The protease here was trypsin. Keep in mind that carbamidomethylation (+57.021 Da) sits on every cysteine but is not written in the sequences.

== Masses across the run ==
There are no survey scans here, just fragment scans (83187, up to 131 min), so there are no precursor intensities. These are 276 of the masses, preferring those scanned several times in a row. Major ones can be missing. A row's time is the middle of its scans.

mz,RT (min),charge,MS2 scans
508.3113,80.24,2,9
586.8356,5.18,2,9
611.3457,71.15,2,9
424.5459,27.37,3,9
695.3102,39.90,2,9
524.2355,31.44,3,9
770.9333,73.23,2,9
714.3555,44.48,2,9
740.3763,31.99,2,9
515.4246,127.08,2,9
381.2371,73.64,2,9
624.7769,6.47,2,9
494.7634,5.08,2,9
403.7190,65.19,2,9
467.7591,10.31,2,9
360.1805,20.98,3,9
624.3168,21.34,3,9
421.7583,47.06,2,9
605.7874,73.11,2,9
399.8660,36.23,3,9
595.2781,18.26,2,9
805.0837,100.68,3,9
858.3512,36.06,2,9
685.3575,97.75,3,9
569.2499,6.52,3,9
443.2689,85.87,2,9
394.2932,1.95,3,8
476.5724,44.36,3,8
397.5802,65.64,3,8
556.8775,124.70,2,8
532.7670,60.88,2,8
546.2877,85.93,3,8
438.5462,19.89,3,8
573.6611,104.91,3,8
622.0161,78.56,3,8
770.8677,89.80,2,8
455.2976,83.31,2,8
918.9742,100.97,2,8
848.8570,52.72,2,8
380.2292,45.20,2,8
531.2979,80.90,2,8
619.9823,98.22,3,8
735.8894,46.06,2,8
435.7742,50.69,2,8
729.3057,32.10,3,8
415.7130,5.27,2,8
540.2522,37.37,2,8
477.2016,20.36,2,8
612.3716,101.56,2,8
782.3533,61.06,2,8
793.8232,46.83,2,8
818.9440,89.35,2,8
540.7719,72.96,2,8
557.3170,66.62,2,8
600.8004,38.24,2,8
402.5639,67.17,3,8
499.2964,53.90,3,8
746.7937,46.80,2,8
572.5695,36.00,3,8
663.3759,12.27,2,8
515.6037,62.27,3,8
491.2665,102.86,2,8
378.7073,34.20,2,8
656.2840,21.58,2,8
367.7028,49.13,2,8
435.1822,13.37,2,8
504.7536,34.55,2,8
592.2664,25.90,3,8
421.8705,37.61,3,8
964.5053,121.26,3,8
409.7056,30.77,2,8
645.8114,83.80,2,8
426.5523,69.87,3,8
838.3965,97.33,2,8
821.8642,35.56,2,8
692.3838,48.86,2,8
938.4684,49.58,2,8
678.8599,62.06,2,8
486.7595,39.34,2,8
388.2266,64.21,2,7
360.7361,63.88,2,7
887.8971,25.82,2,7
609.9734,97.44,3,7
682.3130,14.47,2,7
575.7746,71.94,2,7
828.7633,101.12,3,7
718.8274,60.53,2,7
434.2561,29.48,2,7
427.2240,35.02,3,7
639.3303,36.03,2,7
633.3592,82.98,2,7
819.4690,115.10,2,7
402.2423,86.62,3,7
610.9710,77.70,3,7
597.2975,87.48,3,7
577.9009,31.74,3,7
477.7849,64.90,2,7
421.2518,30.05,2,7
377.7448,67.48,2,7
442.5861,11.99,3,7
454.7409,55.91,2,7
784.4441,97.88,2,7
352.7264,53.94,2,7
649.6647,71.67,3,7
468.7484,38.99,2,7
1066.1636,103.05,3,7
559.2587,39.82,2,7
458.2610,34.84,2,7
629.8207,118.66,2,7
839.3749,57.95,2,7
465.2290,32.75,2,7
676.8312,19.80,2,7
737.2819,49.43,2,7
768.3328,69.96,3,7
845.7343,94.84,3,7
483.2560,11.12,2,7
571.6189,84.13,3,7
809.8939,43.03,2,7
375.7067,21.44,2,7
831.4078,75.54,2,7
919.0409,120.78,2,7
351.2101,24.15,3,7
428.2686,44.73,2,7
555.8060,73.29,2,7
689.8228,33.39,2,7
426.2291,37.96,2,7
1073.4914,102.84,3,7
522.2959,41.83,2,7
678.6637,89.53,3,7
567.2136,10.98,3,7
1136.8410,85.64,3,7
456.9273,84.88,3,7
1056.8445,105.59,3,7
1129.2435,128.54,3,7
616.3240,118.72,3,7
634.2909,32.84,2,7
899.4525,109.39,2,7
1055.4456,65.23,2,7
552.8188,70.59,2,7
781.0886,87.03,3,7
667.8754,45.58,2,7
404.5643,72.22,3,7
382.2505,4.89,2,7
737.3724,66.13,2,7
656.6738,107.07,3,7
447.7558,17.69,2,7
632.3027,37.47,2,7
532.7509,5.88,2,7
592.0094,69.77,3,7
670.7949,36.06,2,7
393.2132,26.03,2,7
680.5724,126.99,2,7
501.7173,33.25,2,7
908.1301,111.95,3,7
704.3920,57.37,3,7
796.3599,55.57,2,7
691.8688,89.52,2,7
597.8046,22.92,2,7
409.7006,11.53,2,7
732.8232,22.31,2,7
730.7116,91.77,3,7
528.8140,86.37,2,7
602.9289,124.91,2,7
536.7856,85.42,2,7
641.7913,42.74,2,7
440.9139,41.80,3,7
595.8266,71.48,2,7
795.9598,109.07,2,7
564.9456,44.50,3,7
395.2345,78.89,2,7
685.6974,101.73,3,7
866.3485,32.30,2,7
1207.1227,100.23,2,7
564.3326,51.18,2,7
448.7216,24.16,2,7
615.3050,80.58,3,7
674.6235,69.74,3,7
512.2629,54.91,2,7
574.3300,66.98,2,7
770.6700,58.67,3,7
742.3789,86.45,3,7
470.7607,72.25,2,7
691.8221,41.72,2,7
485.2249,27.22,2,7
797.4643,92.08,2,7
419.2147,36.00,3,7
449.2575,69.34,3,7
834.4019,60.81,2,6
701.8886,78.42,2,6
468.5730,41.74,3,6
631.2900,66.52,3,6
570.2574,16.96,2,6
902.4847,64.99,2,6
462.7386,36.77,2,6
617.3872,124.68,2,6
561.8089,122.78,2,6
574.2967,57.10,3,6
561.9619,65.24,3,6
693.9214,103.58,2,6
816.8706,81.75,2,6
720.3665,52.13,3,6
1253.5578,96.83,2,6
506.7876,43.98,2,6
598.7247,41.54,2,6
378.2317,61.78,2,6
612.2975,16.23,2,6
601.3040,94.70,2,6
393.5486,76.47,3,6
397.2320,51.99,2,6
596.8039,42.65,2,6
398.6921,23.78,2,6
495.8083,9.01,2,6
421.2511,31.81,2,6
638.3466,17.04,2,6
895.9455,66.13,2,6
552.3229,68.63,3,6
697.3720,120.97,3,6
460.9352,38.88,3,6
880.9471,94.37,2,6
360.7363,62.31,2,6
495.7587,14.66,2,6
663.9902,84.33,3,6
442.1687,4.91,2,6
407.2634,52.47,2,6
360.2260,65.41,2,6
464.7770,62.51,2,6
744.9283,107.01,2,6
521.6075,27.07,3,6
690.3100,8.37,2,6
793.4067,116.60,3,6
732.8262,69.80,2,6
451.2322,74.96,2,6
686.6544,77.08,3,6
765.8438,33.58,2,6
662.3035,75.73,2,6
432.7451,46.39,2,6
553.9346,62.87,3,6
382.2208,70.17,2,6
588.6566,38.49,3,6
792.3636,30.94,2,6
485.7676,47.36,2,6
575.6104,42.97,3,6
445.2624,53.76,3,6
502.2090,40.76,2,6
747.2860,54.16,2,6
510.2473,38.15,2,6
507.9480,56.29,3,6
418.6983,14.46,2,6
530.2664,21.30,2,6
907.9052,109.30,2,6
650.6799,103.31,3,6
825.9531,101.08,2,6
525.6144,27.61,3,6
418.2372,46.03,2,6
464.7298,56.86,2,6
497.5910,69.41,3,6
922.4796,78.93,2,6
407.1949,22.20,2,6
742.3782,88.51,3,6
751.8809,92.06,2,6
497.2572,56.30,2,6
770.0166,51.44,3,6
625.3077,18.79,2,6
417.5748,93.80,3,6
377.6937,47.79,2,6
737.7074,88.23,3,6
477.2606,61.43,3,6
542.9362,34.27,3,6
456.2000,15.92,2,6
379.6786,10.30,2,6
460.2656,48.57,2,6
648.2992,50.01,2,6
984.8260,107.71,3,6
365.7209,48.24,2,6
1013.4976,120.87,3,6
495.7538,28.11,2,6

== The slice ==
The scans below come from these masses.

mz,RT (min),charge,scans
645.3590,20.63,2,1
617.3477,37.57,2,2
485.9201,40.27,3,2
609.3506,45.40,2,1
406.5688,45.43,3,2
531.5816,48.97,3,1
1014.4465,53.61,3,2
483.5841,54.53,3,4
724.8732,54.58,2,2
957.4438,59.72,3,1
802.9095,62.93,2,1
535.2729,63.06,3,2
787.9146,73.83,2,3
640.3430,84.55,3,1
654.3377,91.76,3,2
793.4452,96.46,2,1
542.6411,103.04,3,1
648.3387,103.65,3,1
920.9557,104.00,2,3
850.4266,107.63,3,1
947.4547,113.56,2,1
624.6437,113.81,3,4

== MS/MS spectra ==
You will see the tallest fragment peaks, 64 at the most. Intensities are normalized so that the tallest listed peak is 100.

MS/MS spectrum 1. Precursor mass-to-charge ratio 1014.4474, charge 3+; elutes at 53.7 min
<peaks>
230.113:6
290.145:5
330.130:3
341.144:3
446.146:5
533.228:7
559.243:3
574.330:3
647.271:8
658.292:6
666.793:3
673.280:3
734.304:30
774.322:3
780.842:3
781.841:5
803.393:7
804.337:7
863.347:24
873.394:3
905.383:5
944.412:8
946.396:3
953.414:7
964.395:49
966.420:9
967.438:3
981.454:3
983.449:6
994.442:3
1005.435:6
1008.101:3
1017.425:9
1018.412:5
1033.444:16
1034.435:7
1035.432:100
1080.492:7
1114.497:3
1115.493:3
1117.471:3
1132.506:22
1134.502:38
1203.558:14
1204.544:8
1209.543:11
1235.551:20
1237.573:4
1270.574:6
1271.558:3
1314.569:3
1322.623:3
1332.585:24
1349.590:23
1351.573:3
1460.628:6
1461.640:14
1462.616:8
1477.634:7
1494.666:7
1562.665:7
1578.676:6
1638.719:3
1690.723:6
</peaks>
Top candidate: SDNETKETQVAEETQNTVATESNNEDR picked at isotope +2 (prob. 99%)
Fragment assignments:
230.113	int. TQ
290.145	y(2)
330.130	int. AEE
446.146	b(4)
533.228	y(4)
559.243	y(10)-NH3(2+)
647.271	y(5)
658.292	b(12)-NH3(2+)
666.793	b(12)(2+)
734.304	y(6)
780.842	y(14)-H2O(2+)
781.841	b(14)(2+)
804.337	b(7)
863.347	y(7)
905.383	b(8)
944.412	b(17)-H2O(2+)
946.396	y(8)-H2O
953.414	b(17)(2+)
964.395	y(8)
994.442	b(18)-NH3(2+)
1008.101	prec-NH3(3+)
1017.425	y(9)-H2O
1018.412	y(9)-NH3
1033.444	b(9)
1035.432	y(9)
1080.492	b(20)-NH3(2+)
1114.497	b(10)-H2O
1115.493	b(10)-NH3
1117.471	y(10)-NH3
1132.506	b(10)
1134.502	y(10)
1203.558	b(11)
1235.551	y(11)
1314.569	b(12)-H2O
1332.585	b(12)
1349.590	y(12)
1460.628	y(13)-NH3
1461.640	b(13)
1477.634	y(13)
1562.665	b(14)
1578.676	y(14)
1690.723	b(15)

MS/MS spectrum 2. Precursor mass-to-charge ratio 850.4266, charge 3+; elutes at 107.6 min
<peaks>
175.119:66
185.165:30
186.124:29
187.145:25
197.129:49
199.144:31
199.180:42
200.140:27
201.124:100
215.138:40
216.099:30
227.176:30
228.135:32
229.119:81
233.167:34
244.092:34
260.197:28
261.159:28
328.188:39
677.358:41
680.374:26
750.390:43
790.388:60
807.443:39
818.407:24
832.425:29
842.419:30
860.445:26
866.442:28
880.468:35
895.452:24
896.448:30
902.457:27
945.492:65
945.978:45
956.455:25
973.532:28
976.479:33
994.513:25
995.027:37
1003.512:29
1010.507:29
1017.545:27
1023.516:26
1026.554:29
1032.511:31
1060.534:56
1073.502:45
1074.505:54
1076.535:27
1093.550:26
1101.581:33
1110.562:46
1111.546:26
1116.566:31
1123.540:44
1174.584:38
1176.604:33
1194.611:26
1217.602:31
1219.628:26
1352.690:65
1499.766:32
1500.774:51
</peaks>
Top candidate: ISDN[+0.9840]EVEFLFGTTDYDKGAALLK picked at isotope +2 (prob. 70%); ISDNEVEFLFGTTDYDKGAALLK picked at isotope +3 (prob. 10%); anything else (prob. 20%)
A deamidated peptide is hard to tell from a heavier isotope of the unmodified one.
Fragment assignments (best match):
187.145	y(3)(2+)
201.124	b(2)
260.197	y(2)
750.390	y(14)(2+)
880.468	y(16)(2+)
994.513	y(18)(2+)
1116.566	y(20)(2+)
1176.604	y(11)-H2O
1217.602	y(22)(2+)
1352.690	y(13)
1499.766	y(14)
1500.774	y(14) iso1

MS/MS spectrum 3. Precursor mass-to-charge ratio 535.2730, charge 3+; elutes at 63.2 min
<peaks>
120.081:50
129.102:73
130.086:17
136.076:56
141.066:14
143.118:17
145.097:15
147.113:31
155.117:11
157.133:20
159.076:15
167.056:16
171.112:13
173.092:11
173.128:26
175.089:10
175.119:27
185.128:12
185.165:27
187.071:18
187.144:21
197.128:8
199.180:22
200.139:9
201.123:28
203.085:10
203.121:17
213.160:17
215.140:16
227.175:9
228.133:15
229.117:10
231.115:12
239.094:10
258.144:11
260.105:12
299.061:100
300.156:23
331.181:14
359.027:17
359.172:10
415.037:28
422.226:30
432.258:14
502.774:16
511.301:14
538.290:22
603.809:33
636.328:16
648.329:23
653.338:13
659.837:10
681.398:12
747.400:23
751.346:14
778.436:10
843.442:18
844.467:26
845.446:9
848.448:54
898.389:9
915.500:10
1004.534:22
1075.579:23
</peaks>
Top candidate: GDIGSTSAAYAVGHLGK (prob. 90%)
Fragment assignments:
129.102	y(1)-H2O
130.086	y(1)-NH3
136.076	imm(Y)
147.113	y(1)
258.144	a(3)
511.301	y(5)
659.837	y(14)(2+)
681.398	y(7)
844.467	y(8)
915.500	y(9)

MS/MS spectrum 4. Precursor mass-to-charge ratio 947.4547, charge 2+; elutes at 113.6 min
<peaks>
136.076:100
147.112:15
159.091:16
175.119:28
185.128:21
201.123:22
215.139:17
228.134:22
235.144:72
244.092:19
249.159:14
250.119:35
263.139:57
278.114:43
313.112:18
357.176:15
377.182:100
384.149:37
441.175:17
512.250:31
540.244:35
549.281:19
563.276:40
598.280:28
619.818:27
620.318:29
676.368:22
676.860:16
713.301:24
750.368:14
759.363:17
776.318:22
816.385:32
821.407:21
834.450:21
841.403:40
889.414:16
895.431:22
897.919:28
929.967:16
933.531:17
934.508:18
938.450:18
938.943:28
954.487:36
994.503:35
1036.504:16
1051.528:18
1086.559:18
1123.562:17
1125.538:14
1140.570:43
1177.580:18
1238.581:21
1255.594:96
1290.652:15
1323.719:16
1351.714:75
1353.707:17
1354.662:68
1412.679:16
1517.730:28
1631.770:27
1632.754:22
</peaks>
Top candidate: unidentified

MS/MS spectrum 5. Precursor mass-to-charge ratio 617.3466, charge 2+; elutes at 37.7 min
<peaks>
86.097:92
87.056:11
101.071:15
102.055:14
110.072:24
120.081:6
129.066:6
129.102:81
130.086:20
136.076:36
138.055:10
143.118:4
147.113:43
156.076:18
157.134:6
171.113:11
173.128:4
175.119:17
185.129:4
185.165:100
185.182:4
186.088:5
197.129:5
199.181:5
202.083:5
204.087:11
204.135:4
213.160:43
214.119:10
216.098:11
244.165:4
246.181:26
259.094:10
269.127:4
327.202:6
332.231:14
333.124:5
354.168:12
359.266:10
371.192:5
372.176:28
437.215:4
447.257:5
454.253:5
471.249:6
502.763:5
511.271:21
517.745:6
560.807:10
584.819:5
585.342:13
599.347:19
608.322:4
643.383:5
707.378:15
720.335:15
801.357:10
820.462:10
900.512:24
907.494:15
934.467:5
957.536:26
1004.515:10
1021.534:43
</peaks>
Top candidate: LVNSIM[+15.9949]LDGKK (prob. 99%)
Fragment assignments:
86.097	imm(L/I)
87.056	imm(N)
129.102	y(1)-H2O
130.086	y(1)-NH3
147.113	y(1)
185.165	a(2)
202.083	int. NS
213.160	b(2)
214.119	int. VN
327.202	b(3)
332.231	y(3)
447.257	y(4)
454.253	y(8)(2+)
502.763	y(9)-NH3(2+)
511.271	y(9)(2+)
560.807	y(10)(2+)
643.383	y(6)-CH4SO
707.378	y(6)
820.462	y(7)
907.494	y(8)
957.536	y(9)-CH4SO
1004.515	y(9)-NH3
1021.534	y(9)

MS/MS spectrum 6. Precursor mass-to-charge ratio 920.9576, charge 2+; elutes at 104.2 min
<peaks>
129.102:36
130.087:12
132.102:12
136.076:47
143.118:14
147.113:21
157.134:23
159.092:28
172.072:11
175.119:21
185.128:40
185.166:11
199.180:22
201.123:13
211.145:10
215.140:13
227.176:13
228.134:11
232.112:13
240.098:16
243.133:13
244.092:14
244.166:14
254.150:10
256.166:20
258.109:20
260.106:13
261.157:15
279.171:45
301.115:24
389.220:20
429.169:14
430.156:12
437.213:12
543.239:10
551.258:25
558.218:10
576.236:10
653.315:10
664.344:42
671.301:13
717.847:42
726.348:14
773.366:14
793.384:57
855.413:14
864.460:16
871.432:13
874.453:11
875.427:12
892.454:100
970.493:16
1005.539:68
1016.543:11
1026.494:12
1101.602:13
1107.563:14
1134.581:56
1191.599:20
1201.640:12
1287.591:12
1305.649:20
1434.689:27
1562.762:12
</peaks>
Top candidate: LGEHNIEVLEGNEQFI (prob. 99%)
Fragment assignments:
132.102	y(1)
143.118	a(2)
172.072	int. GN
215.140	int. IE-CO
228.134	int. NI
240.098	int. EQ-H2O
243.133	int. IE
244.092	int. NE
258.109	int. EQ
279.171	y(2)
301.115	int. EGN
389.220	y(3)-H2O
430.156	int. EGNE
437.213	b(4)
551.258	b(5)
664.344	b(6)
717.847	b(13)(2+)
773.366	b(14)-NH3(2+)
793.384	b(7)
855.413	b(15)(2+)
864.460	a(8)
875.427	b(8)-NH3
892.454	b(8)
1005.539	b(9)
1134.581	b(10)
1191.599	b(11)
1305.649	b(12)
1434.689	b(13)
1562.762	b(14)

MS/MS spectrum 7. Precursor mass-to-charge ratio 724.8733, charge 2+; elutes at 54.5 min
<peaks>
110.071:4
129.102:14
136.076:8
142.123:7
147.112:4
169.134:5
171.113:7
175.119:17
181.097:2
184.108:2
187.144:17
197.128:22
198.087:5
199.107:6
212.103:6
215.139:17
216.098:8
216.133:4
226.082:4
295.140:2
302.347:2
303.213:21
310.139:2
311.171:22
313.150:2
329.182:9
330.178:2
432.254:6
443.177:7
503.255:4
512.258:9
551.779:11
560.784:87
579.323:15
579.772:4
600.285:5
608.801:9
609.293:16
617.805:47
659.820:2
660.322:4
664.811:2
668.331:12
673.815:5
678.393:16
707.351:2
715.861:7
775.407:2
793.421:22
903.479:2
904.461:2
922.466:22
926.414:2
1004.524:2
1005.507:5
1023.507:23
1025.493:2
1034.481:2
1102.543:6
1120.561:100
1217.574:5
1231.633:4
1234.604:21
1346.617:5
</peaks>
Top candidate: LTNPTEDVFEKR (prob. 99%)
Fragment assignments:
171.113	int. PT-CO
175.119	y(1)
181.097	int. PT-H2O
184.108	int. NP-CO
187.144	a(2)
197.128	b(2)-H2O
198.087	int. TN-H2O
199.107	int. PT
212.103	int. NP
215.139	b(2)
216.098	int. TN
295.140	int. TNP-H2O
303.213	y(2)
311.171	b(3)-H2O
313.150	int. TNP
329.182	b(3)
432.254	y(3)
443.177	int. PTED
503.255	y(8)-H2O(2+)
512.258	y(8)(2+)
551.779	y(9)-H2O(2+)
560.784	y(9)(2+)
579.323	y(4)
608.801	y(10)-H2O(2+)
609.293	y(10)-NH3(2+)
617.805	y(10)(2+)
659.820	y(11)-NH3(2+)
668.331	y(11)(2+)
678.393	y(5)
715.861	prec-H2O(2+)
775.407	y(6)-H2O
793.421	y(6)
922.466	y(7)
1005.507	y(8)-H2O
1023.507	y(8)
1102.543	y(9)-H2O
1120.561	y(9)
1217.574	y(10)-NH3
1234.604	y(10)

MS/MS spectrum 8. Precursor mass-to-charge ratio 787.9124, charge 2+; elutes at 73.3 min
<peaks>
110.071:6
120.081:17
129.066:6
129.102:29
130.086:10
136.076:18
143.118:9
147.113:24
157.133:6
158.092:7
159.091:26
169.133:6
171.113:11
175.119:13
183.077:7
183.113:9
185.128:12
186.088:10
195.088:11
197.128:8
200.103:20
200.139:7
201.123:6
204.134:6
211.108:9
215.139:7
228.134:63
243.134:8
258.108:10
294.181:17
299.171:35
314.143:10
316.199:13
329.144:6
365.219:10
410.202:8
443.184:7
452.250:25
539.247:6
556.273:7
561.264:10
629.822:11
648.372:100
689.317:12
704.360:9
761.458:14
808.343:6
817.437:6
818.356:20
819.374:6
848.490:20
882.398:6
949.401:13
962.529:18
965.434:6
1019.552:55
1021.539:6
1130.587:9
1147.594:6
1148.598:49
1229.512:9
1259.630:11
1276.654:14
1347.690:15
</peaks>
Top candidate: INAQEGNSLPVSAFK (prob. 99%)
Fragment assignments:
120.081	imm(F)
129.102	y(1)-H2O
130.086	y(1)-NH3
147.113	y(1)
158.092	int. NA-CO
169.133	int. PV-CO
183.113	int. SL-H2O
186.088	int. NA
197.128	int. PV
200.103	int. AQ
200.139	a(2)
201.123	int. SL
211.108	b(2)-NH3
228.134	b(2)
258.108	int. QE
294.181	y(2)
299.171	b(3)
314.143	int. NAQ
329.144	int. AQE
365.219	y(3)
410.202	b(4)-NH3
452.250	y(4)
539.247	b(5)-NH3
556.273	b(5)
629.822	y(12)-H2O(2+)
648.372	y(6)
761.458	y(7)
848.490	y(8)
962.529	y(9)
1019.552	y(10)
1130.587	y(11)-H2O
1148.598	y(11)
1259.630	y(12)-NH3
1276.654	y(12)
1347.690	y(13)
Further peaks fit a co-eluting peptide: IGDTHEGTATMDWMEQEQER/3 at m/z 788.67, with b(2) 171.113, y(1) 175.119, y(4) 561.264, y(5) 689.317, b(9) 882.398, y(7) 949.401, b(12) 1229.512

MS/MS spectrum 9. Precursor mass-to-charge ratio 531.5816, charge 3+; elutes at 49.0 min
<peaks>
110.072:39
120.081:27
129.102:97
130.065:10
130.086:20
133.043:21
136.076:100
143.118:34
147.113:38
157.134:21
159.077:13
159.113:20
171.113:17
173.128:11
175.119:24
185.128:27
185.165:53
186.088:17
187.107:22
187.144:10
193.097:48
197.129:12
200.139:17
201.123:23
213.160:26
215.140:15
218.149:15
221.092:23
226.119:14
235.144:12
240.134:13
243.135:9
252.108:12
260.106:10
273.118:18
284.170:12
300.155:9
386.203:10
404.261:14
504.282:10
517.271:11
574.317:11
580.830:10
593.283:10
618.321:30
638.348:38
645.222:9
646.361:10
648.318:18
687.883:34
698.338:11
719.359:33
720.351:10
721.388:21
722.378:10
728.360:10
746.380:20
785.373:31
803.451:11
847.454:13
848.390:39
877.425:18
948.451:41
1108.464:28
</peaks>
Top candidate: VSANICYSDDLAHK (prob. 99%)
Fragment assignments:
110.072	imm(H)
129.102	y(1)-H2O
130.086	y(1)-NH3
133.043	imm(C(cam))
136.076	imm(Y)
147.113	y(1)
159.113	a(2)
187.107	b(2)
240.134	b(3)-H2O
273.118	int. SAN
284.170	y(2)
300.155	int. DLA
386.203	int. SANI
698.338	y(6)
785.373	y(7)
948.451	y(8)
1108.464	y(9)

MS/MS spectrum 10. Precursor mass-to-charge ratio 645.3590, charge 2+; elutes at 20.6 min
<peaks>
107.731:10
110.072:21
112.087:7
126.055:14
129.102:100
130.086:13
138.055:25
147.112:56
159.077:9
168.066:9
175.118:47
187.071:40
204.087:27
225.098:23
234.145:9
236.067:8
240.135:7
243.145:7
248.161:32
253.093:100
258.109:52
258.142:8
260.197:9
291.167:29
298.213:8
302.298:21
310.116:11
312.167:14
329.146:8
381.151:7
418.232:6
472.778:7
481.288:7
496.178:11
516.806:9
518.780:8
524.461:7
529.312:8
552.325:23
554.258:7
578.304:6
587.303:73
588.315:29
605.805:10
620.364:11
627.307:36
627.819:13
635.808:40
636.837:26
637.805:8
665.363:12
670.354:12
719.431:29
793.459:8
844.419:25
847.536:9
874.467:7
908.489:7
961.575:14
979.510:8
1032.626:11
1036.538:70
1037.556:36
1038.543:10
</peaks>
Top candidate: DAAANKVTVTATK (prob. 99%)
Fragment assignments:
129.102	y(1)-H2O
130.086	y(1)-NH3
147.112	y(1)
159.077	a(2)
187.071	b(2)
248.161	y(2)
258.109	b(3)
329.146	b(4)
472.778	y(9)-NH3(2+)
481.288	y(9)(2+)
516.806	y(10)(2+)
552.325	y(11)(2+)
554.258	b(6)-NH3
620.364	y(6)
636.837	prec-NH3(2+)
670.354	b(7)
719.431	y(7)
961.575	y(9)

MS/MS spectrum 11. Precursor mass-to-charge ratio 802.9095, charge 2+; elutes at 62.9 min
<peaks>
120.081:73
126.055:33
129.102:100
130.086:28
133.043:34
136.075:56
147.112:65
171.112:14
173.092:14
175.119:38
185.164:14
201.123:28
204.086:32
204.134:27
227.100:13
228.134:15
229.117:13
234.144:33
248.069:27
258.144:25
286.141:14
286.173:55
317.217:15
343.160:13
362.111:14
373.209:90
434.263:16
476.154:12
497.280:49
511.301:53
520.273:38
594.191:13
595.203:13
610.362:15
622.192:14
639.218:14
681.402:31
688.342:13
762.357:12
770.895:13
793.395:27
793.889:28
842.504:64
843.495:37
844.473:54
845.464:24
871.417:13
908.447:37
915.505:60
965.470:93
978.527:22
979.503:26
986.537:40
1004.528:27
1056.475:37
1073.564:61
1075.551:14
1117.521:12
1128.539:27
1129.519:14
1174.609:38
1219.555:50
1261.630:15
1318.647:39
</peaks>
Top candidate: GDIGSTSAAYAVGHLGK picked at isotope +1 (prob. 99%)
Fragment assignments:
129.102	y(1)-H2O
130.086	y(1)-NH3
136.075	imm(Y)
147.112	y(1)
204.134	y(2)
228.134	int. AVG
258.144	a(3)
286.141	b(3)
317.217	y(3)
343.160	b(4)
511.301	y(5)
610.362	y(6)
681.402	y(7)
793.395	prec-H2O(2+)
793.889	prec-NH3(2+)
844.473	y(8)
915.505	y(9)
986.537	y(10)
1073.564	y(11)
1174.609	y(12)
1261.630	y(13)

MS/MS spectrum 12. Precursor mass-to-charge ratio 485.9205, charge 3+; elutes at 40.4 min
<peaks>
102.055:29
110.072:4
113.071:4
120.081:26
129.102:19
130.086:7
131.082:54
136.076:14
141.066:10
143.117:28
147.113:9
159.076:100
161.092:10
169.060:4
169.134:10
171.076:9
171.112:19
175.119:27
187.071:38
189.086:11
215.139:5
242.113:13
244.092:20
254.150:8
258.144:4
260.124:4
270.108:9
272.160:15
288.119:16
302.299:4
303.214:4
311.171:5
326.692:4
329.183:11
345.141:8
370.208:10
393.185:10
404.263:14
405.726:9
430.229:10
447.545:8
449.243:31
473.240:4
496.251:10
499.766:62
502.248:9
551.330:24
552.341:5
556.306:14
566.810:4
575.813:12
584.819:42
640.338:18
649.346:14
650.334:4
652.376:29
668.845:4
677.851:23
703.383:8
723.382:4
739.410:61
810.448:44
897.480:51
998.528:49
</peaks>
Top candidate: TGEGLTSASTFTKR (prob. 99%)
Fragment assignments:
102.055	imm(E)
120.081	imm(F)
131.082	a(2)
141.066	b(2)-H2O
143.117	int. GL-CO
159.076	b(2)
161.092	int. TS-CO
169.060	int. GE-H2O
171.076	int. TS-H2O
171.112	int. GL
175.119	y(1)
187.071	int. GE
189.086	int. TS
215.139	int. LT
244.092	int. GEG
254.150	int. GLT-H2O
260.124	a(3)
270.108	b(3)-H2O
272.160	int. GLT
288.119	b(3)
303.214	y(2)
326.692	y(5)(2+)
345.141	b(4)
370.208	y(6)(2+)
404.263	y(3)
405.726	y(7)(2+)
449.243	y(8)(2+)
499.766	y(9)(2+)
551.330	y(4)
556.306	y(10)(2+)
575.813	y(11)-H2O(2+)
584.819	y(11)(2+)
640.338	y(12)-H2O(2+)
649.346	y(12)(2+)
652.376	y(5)
668.845	y(13)-H2O(2+)
677.851	y(13)(2+)
739.410	y(6)
810.448	y(7)
897.480	y(8)
998.528	y(9)

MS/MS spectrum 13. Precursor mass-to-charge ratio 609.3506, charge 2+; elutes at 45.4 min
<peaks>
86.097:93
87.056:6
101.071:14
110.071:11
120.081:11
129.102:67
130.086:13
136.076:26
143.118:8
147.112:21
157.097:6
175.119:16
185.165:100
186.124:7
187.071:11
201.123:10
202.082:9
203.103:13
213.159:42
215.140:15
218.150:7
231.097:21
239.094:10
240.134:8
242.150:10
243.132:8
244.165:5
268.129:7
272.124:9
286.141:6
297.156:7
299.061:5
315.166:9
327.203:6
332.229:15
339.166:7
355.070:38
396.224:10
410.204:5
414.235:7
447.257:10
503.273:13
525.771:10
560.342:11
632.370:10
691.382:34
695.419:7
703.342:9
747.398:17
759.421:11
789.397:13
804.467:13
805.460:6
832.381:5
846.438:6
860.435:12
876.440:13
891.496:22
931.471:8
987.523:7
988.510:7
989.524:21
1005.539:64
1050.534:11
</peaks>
Against scan 5, the neutral mass is about 15.99 Da lighter. Shared peaks include scan 5's b(2), b(3), y(1), y(3) and y(4). Shifted by that mass, divided by the ion's charge: that scan's y(6) to 691.382, y(7) to 804.467, y(8) to 891.496, y(9) to 1005.539, y(9)(2+) to 503.273.
Top candidate: LVNSIMLDGKK (prob. 99%)
Fragment assignments:
86.097	imm(L/I)
87.056	imm(N)
129.102	y(1)-H2O
130.086	y(1)-NH3
147.112	y(1)
185.165	a(2)
186.124	int. GK
201.123	int. SI
202.082	int. NS
213.159	b(2)
286.141	int. LDG
297.156	int. NSI-H2O
315.166	int. NSI
327.203	b(3)
332.229	y(3)
396.224	b(4)-H2O
414.235	b(4)
447.257	y(4)
503.273	y(9)(2+)
560.342	y(5)
691.382	y(6)
804.467	y(7)
891.496	y(8)
987.523	y(9)-H2O
988.510	y(9)-NH3
1005.539	y(9)

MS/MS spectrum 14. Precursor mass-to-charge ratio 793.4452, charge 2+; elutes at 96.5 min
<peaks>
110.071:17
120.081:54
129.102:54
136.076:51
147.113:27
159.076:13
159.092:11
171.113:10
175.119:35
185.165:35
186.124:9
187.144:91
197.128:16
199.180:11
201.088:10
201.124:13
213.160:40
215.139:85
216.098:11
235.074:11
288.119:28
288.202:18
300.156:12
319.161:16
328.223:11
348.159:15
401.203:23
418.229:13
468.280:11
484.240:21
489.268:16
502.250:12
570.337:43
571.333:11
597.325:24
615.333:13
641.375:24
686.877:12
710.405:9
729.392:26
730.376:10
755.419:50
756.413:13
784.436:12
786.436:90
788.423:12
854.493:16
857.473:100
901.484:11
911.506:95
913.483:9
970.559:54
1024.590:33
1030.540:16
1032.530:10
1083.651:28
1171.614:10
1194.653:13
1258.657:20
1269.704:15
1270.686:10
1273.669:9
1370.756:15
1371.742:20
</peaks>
Top candidate: TLLSM[+15.9949]IGVNAPANIR (prob. 90%)
Fragment assignments:
175.119	y(1)
187.144	a(2)
197.128	b(2)-H2O
215.139	b(2)
288.202	y(2)
328.223	b(3)
348.159	int. LSM[+15.9949]
570.337	y(5)
641.375	y(6)
755.419	y(7)
784.436	prec-H2O(2+)
854.493	y(8)
911.506	y(9)
1024.590	y(10)
1194.653	y(12)-CH4SO
1258.657	y(12)
1371.742	y(13)

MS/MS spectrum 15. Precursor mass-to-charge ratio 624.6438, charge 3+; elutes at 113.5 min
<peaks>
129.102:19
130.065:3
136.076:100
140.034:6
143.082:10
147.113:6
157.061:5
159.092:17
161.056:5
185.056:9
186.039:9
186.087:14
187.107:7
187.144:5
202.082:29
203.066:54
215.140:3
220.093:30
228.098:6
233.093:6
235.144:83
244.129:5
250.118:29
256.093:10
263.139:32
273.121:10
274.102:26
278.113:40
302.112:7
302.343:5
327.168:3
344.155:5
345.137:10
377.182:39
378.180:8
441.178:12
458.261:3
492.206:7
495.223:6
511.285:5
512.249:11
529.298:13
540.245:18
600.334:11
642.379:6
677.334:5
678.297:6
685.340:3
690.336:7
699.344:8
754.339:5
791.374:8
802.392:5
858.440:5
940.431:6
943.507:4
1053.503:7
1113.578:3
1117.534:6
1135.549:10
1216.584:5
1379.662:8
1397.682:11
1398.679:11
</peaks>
Top candidate: VYNYVDWIKDTIAANS (prob. 99%)
Fragment assignments:
136.076	imm(Y)
143.082	int. AA
159.092	imm(W)
186.087	int. AN
187.144	int. TI-CO
202.082	y(2)-H2O
203.066	y(2)-NH3
215.140	int. TI
220.093	y(2)
235.144	a(2)
244.129	int. KD
250.118	int. YN-CO
263.139	b(2)
273.121	y(3)-H2O
274.102	y(3)-NH3
278.113	int. YN
302.112	int. DW
344.155	y(4)-H2O
345.137	y(4)-NH3
377.182	b(3)
441.178	int. YNY
458.261	int. IKDT
492.206	int. NYVD
512.249	a(4)
540.245	b(4)
690.336	b(11)-H2O(2+)
699.344	b(11)(2+)
754.339	b(6)
802.392	y(8)-NH3
1053.503	b(8)
1216.584	y(11)-NH3
1379.662	b(11)-H2O
1397.682	b(11)
1398.679	b(11) iso1

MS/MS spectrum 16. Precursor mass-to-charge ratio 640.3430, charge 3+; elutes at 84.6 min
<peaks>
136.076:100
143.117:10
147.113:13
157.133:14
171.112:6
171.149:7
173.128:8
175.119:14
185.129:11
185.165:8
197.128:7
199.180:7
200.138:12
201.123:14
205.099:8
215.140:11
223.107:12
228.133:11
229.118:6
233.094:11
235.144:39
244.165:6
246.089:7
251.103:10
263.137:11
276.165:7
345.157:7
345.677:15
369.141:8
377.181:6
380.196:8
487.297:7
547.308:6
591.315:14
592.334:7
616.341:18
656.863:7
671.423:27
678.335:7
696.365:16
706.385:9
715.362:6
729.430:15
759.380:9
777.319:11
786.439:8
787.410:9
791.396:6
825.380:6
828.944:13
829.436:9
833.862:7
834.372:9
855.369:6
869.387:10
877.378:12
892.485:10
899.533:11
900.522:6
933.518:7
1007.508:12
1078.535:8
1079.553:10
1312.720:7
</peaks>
Top candidate: YVNMVENGILDPAKVTR (prob. 99%)
Fragment assignments:
136.076	imm(Y)
175.119	y(1)
235.144	a(2)
263.137	b(2)
276.165	y(2)
345.157	int. VNM
377.181	b(3)
592.334	y(11)(2+)
656.863	y(12)(2+)
671.423	y(6)
706.385	y(13)(2+)
786.439	y(7)
828.944	y(15)(2+)
899.533	y(8)
1312.720	y(12)

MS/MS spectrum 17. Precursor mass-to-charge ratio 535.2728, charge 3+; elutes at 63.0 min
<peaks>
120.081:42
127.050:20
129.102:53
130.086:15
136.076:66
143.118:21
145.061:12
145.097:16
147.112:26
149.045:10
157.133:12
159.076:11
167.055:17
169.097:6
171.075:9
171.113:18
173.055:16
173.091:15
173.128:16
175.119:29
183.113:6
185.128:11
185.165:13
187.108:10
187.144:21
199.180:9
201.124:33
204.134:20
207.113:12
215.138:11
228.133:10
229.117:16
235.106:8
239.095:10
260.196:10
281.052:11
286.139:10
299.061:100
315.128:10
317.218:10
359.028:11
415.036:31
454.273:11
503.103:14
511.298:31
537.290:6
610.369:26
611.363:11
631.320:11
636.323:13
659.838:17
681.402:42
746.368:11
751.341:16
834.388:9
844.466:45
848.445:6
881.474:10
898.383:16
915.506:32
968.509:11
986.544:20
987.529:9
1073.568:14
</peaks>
The same precursor as scan 3 and at about the same time. Shared peaks include that scan's y(1), y(5), y(7), y(8), y(9) and y(14)(2+).
Top candidate: GDIGSTSAAYAVGHLGK (prob. 99%)
Fragment assignments:
129.102	y(1)-H2O
130.086	y(1)-NH3
136.076	imm(Y)
145.061	a(2)
147.112	y(1)
173.055	b(2)
187.108	y(2)-NH3
204.134	y(2)
228.133	int. AVG
286.139	b(3)
317.218	y(3)
454.273	y(4)
511.298	y(5)
537.290	y(11)(2+)
610.369	y(6)
659.838	y(14)(2+)
681.402	y(7)
844.466	y(8)
915.506	y(9)
986.544	y(10)
1073.568	y(11)

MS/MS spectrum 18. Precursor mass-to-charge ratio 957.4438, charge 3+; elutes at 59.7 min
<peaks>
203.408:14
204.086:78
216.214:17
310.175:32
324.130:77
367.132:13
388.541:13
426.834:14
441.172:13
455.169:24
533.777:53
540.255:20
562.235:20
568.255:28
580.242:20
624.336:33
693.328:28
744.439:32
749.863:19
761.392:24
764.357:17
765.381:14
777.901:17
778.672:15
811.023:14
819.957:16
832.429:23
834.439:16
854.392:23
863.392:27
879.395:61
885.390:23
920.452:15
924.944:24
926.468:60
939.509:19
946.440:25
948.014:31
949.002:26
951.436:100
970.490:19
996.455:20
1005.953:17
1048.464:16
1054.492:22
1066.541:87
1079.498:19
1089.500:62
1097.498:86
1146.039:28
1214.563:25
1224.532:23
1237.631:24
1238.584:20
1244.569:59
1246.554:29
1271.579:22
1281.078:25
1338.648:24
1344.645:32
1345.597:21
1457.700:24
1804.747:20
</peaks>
Top candidate: EAQGGHLADFAFQCTGNPHAHSNIYK (prob. 99%)
Fragment assignments:
310.175	y(2)
533.777	y(9)(2+)
540.255	b(11)-H2O(2+)
562.235	b(6)-H2O
580.242	b(6)
624.336	y(5)
693.328	b(7)
761.392	y(6)
764.357	b(8)
832.429	y(7)
879.395	b(9)
951.436	prec-H2O(3+)
996.455	y(17)(2+)
1066.541	y(9)
1079.498	b(11)-H2O
1089.500	y(19)(2+)
1097.498	b(11)
1146.039	y(20)(2+)
1214.563	y(21)(2+)
1224.532	b(23)(2+)
1237.631	y(11)
1244.569	b(12)
1271.579	y(23)(2+)
1281.078	b(24)(2+)
1338.648	y(12)
1804.747	b(17)

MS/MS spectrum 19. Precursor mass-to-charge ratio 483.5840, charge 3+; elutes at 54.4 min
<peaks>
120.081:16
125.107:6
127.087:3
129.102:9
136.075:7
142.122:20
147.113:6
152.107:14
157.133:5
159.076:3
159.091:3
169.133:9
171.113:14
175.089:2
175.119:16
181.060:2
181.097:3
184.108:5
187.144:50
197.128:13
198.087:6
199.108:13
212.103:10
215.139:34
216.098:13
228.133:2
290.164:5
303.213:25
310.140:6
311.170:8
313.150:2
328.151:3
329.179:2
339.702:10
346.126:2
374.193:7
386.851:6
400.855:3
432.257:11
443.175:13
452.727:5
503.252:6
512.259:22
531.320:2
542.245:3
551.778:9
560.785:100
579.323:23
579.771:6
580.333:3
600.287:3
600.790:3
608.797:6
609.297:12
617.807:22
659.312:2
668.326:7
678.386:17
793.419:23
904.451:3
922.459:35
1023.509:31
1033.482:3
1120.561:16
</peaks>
Same neutral mass as scan 7, at another charge and at about the same time. Recurring here: scan 7's y(6), y(7), y(8), y(8)(2+), y(9), y(9)(2+), y(10)(2+) and y(11)(2+).
Top candidate: LTNPTEDVFEKR (prob. 99%)
Fragment assignments:
120.081	imm(F)
171.113	int. PT-CO
175.119	y(1)
181.097	int. PT-H2O
184.108	int. NP-CO
187.144	a(2)
197.128	b(2)-H2O
198.087	int. TN-H2O
199.108	int. PT
212.103	int. NP
215.139	b(2)
216.098	int. TN
290.164	y(4)(2+)
303.213	y(2)
310.140	int. PTE-H2O
311.170	b(3)-H2O
313.150	int. TNP
328.151	int. PTE
329.179	b(3)
339.702	y(5)(2+)
346.126	int. TED
374.193	y(9)(3+)
432.257	y(3)
443.175	int. PTED
452.727	y(7)-H2O(2+)
503.252	y(8)-H2O(2+)
512.259	y(8)(2+)
542.245	int. PTEDV
551.778	y(9)-H2O(2+)
560.785	y(9)(2+)
579.323	y(4)
608.797	y(10)-H2O(2+)
609.297	y(10)-NH3(2+)
617.807	y(10)(2+)
668.326	y(11)(2+)
678.386	y(5)
793.419	y(6)
904.451	y(7)-H2O
922.459	y(7)
1023.509	y(8)
1120.561	y(9)

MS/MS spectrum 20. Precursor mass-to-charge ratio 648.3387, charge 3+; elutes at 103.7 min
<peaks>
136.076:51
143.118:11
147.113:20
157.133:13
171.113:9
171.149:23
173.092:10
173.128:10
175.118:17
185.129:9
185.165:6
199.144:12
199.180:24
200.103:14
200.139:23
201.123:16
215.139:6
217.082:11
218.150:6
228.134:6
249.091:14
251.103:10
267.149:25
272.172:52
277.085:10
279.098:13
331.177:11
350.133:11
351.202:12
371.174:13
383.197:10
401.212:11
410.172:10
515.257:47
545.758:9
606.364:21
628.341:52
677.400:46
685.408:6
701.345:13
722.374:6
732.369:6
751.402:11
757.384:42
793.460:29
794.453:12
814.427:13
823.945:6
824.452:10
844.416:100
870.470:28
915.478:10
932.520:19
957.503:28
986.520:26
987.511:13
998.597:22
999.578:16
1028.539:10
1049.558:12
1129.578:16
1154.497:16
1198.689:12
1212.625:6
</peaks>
Top candidate: AKMPCLITALSELNEPR (prob. 99%)
Fragment assignments:
157.133	int. AL-CO
173.092	int. TA
173.128	int. LS-CO
175.118	y(1)
185.129	int. AL
200.139	b(2)
201.123	int. LS
215.139	int. IT
217.082	int. SE
228.134	int. LN
272.172	y(2)
331.177	b(3)
371.174	int. PCL
383.197	y(3)-H2O
401.212	y(3)
515.257	y(4)
628.341	y(5)
701.345	b(6)
757.384	y(6)
814.427	b(7)
844.416	y(7)
915.478	b(8)
957.503	y(8)
986.520	b(9)
1028.539	y(9)
1129.578	y(10)

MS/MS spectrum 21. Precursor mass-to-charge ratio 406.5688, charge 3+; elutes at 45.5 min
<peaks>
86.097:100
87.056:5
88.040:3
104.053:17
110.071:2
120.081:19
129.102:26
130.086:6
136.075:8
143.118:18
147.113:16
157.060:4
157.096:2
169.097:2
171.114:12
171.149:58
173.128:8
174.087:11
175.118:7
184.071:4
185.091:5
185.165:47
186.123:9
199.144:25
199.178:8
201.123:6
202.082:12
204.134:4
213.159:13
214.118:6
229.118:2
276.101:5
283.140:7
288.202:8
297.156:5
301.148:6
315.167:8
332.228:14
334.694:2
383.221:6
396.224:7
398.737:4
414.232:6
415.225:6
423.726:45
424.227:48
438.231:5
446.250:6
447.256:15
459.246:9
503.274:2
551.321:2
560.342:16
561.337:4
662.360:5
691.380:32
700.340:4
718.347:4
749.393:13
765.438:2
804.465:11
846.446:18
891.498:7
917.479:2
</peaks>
The same neutral mass as scan 13, in a different charge state and at about the same time. Shared peaks include scan 13's y(1), y(3), y(4), y(5), y(6), y(7), y(8) and y(9)(2+).
Top candidate: LVNSIMLDGKK (prob. 99%)
Fragment assignments:
86.097	imm(L/I)
87.056	imm(N)
88.040	imm(D)
104.053	imm(M)
129.102	y(1)-H2O
130.086	y(1)-NH3
147.113	y(1)
185.165	a(2)
213.159	b(2)
283.140	int. VNS-H2O
297.156	int. NSI-H2O
301.148	int. VNS
315.167	int. NSI
332.228	y(3)
396.224	b(4)-H2O
414.232	b(4)
446.250	y(8)(2+)
447.256	y(4)
503.274	y(9)(2+)
560.342	y(5)
691.380	y(6)
804.465	y(7)
891.498	y(8)

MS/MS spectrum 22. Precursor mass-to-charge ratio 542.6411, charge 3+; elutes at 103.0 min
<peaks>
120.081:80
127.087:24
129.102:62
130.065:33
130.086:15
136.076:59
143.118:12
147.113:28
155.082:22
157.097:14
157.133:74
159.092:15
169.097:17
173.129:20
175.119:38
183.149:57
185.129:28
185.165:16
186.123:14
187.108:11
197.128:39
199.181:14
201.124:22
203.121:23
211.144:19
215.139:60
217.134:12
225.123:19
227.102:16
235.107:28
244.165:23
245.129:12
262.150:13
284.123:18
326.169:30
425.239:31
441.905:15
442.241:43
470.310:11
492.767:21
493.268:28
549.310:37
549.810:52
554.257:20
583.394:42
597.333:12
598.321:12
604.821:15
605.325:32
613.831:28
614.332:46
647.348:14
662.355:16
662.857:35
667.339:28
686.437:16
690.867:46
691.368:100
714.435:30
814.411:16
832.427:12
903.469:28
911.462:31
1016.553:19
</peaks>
Top candidate: RITVIMPFLYESR picked at isotope +1 (prob. 90%)
Fragment assignments:
120.081	imm(F)
127.087	b(2)-NH3(2+)
136.076	imm(Y)
175.119	y(1)
186.123	b(3)(2+)
245.129	y(2)-NH3
262.150	y(2)
470.310	b(4)
554.257	y(4)
583.394	b(5)
667.339	y(5)
686.437	a(6)
714.435	b(6)
814.411	y(6)
911.462	y(7)

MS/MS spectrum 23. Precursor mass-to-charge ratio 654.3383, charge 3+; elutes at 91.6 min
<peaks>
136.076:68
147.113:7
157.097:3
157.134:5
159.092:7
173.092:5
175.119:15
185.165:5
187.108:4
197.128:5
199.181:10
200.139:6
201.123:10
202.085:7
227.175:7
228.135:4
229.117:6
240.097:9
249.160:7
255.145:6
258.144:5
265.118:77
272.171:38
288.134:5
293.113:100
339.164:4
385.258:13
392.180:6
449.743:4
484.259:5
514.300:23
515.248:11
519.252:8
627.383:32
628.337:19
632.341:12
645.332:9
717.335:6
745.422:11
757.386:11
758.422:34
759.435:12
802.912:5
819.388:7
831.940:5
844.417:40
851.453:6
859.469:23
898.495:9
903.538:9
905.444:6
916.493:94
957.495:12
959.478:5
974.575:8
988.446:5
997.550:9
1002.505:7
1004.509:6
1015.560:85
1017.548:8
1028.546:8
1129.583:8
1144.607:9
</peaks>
Top candidate: AKM[+15.9949]PCLITALSELNEPR picked at isotope +2 (prob. 90%); AKMP[+15.9949]CLITALSELNEPR picked at isotope +2 (prob. 5%)
Too few site-determining ions to place the modification firmly.
Fragment assignments (best match):
175.119	y(1)
200.139	b(2)
255.145	y(2)-NH3
272.171	y(2)
515.248	y(4)
628.337	y(5)
632.341	prec-CH4SO(3+)
717.335	b(6)
757.386	y(6)
844.417	y(7)
957.495	y(8)
1002.505	b(9)
1028.546	y(9)
1129.583	y(10)

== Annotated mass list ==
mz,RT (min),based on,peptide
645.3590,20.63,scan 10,DAAANKVTVTATK
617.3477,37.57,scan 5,LVNSIM[+15.9949]LDGKK
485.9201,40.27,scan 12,TGEGLTSASTFTKR
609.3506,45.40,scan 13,LVNSIMLDGKK
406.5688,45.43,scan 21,LVNSIMLDGKK
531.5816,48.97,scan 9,VSANICYSDDLAHK
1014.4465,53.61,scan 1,SDNETKETQVAEETQNTVATESNNEDR picked at isotope +2
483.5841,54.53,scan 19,LTNPTEDVFEKR
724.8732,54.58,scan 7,LTNPTEDVFEKR
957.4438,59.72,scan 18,EAQGGHLADFAFQCTGNPHAHSNIYK
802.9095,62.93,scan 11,GDIGSTSAAYAVGHLGK picked at isotope +1
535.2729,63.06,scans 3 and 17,GDIGSTSAAYAVGHLGK
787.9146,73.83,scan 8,INAQEGNSLPVSAFK
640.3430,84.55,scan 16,YVNMVENGILDPAKVTR
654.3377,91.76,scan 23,AKM[+15.9949]PCLITALSELNEPR picked at isotope +2 (site uncertain)
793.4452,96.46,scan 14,TLLSM[+15.9949]IGVNAPANIR
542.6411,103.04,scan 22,RITVIMPFLYESR picked at isotope +1
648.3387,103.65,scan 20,AKMPCLITALSELNEPR
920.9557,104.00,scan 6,LGEHNIEVLEGNEQFI
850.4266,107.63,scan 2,ISDN[+0.9840]EVEFLFGTTDYDKGAALLK picked at isotope +2 (uncertain)
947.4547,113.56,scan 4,unknown
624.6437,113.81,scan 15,VYNYVDWIKDTIAANS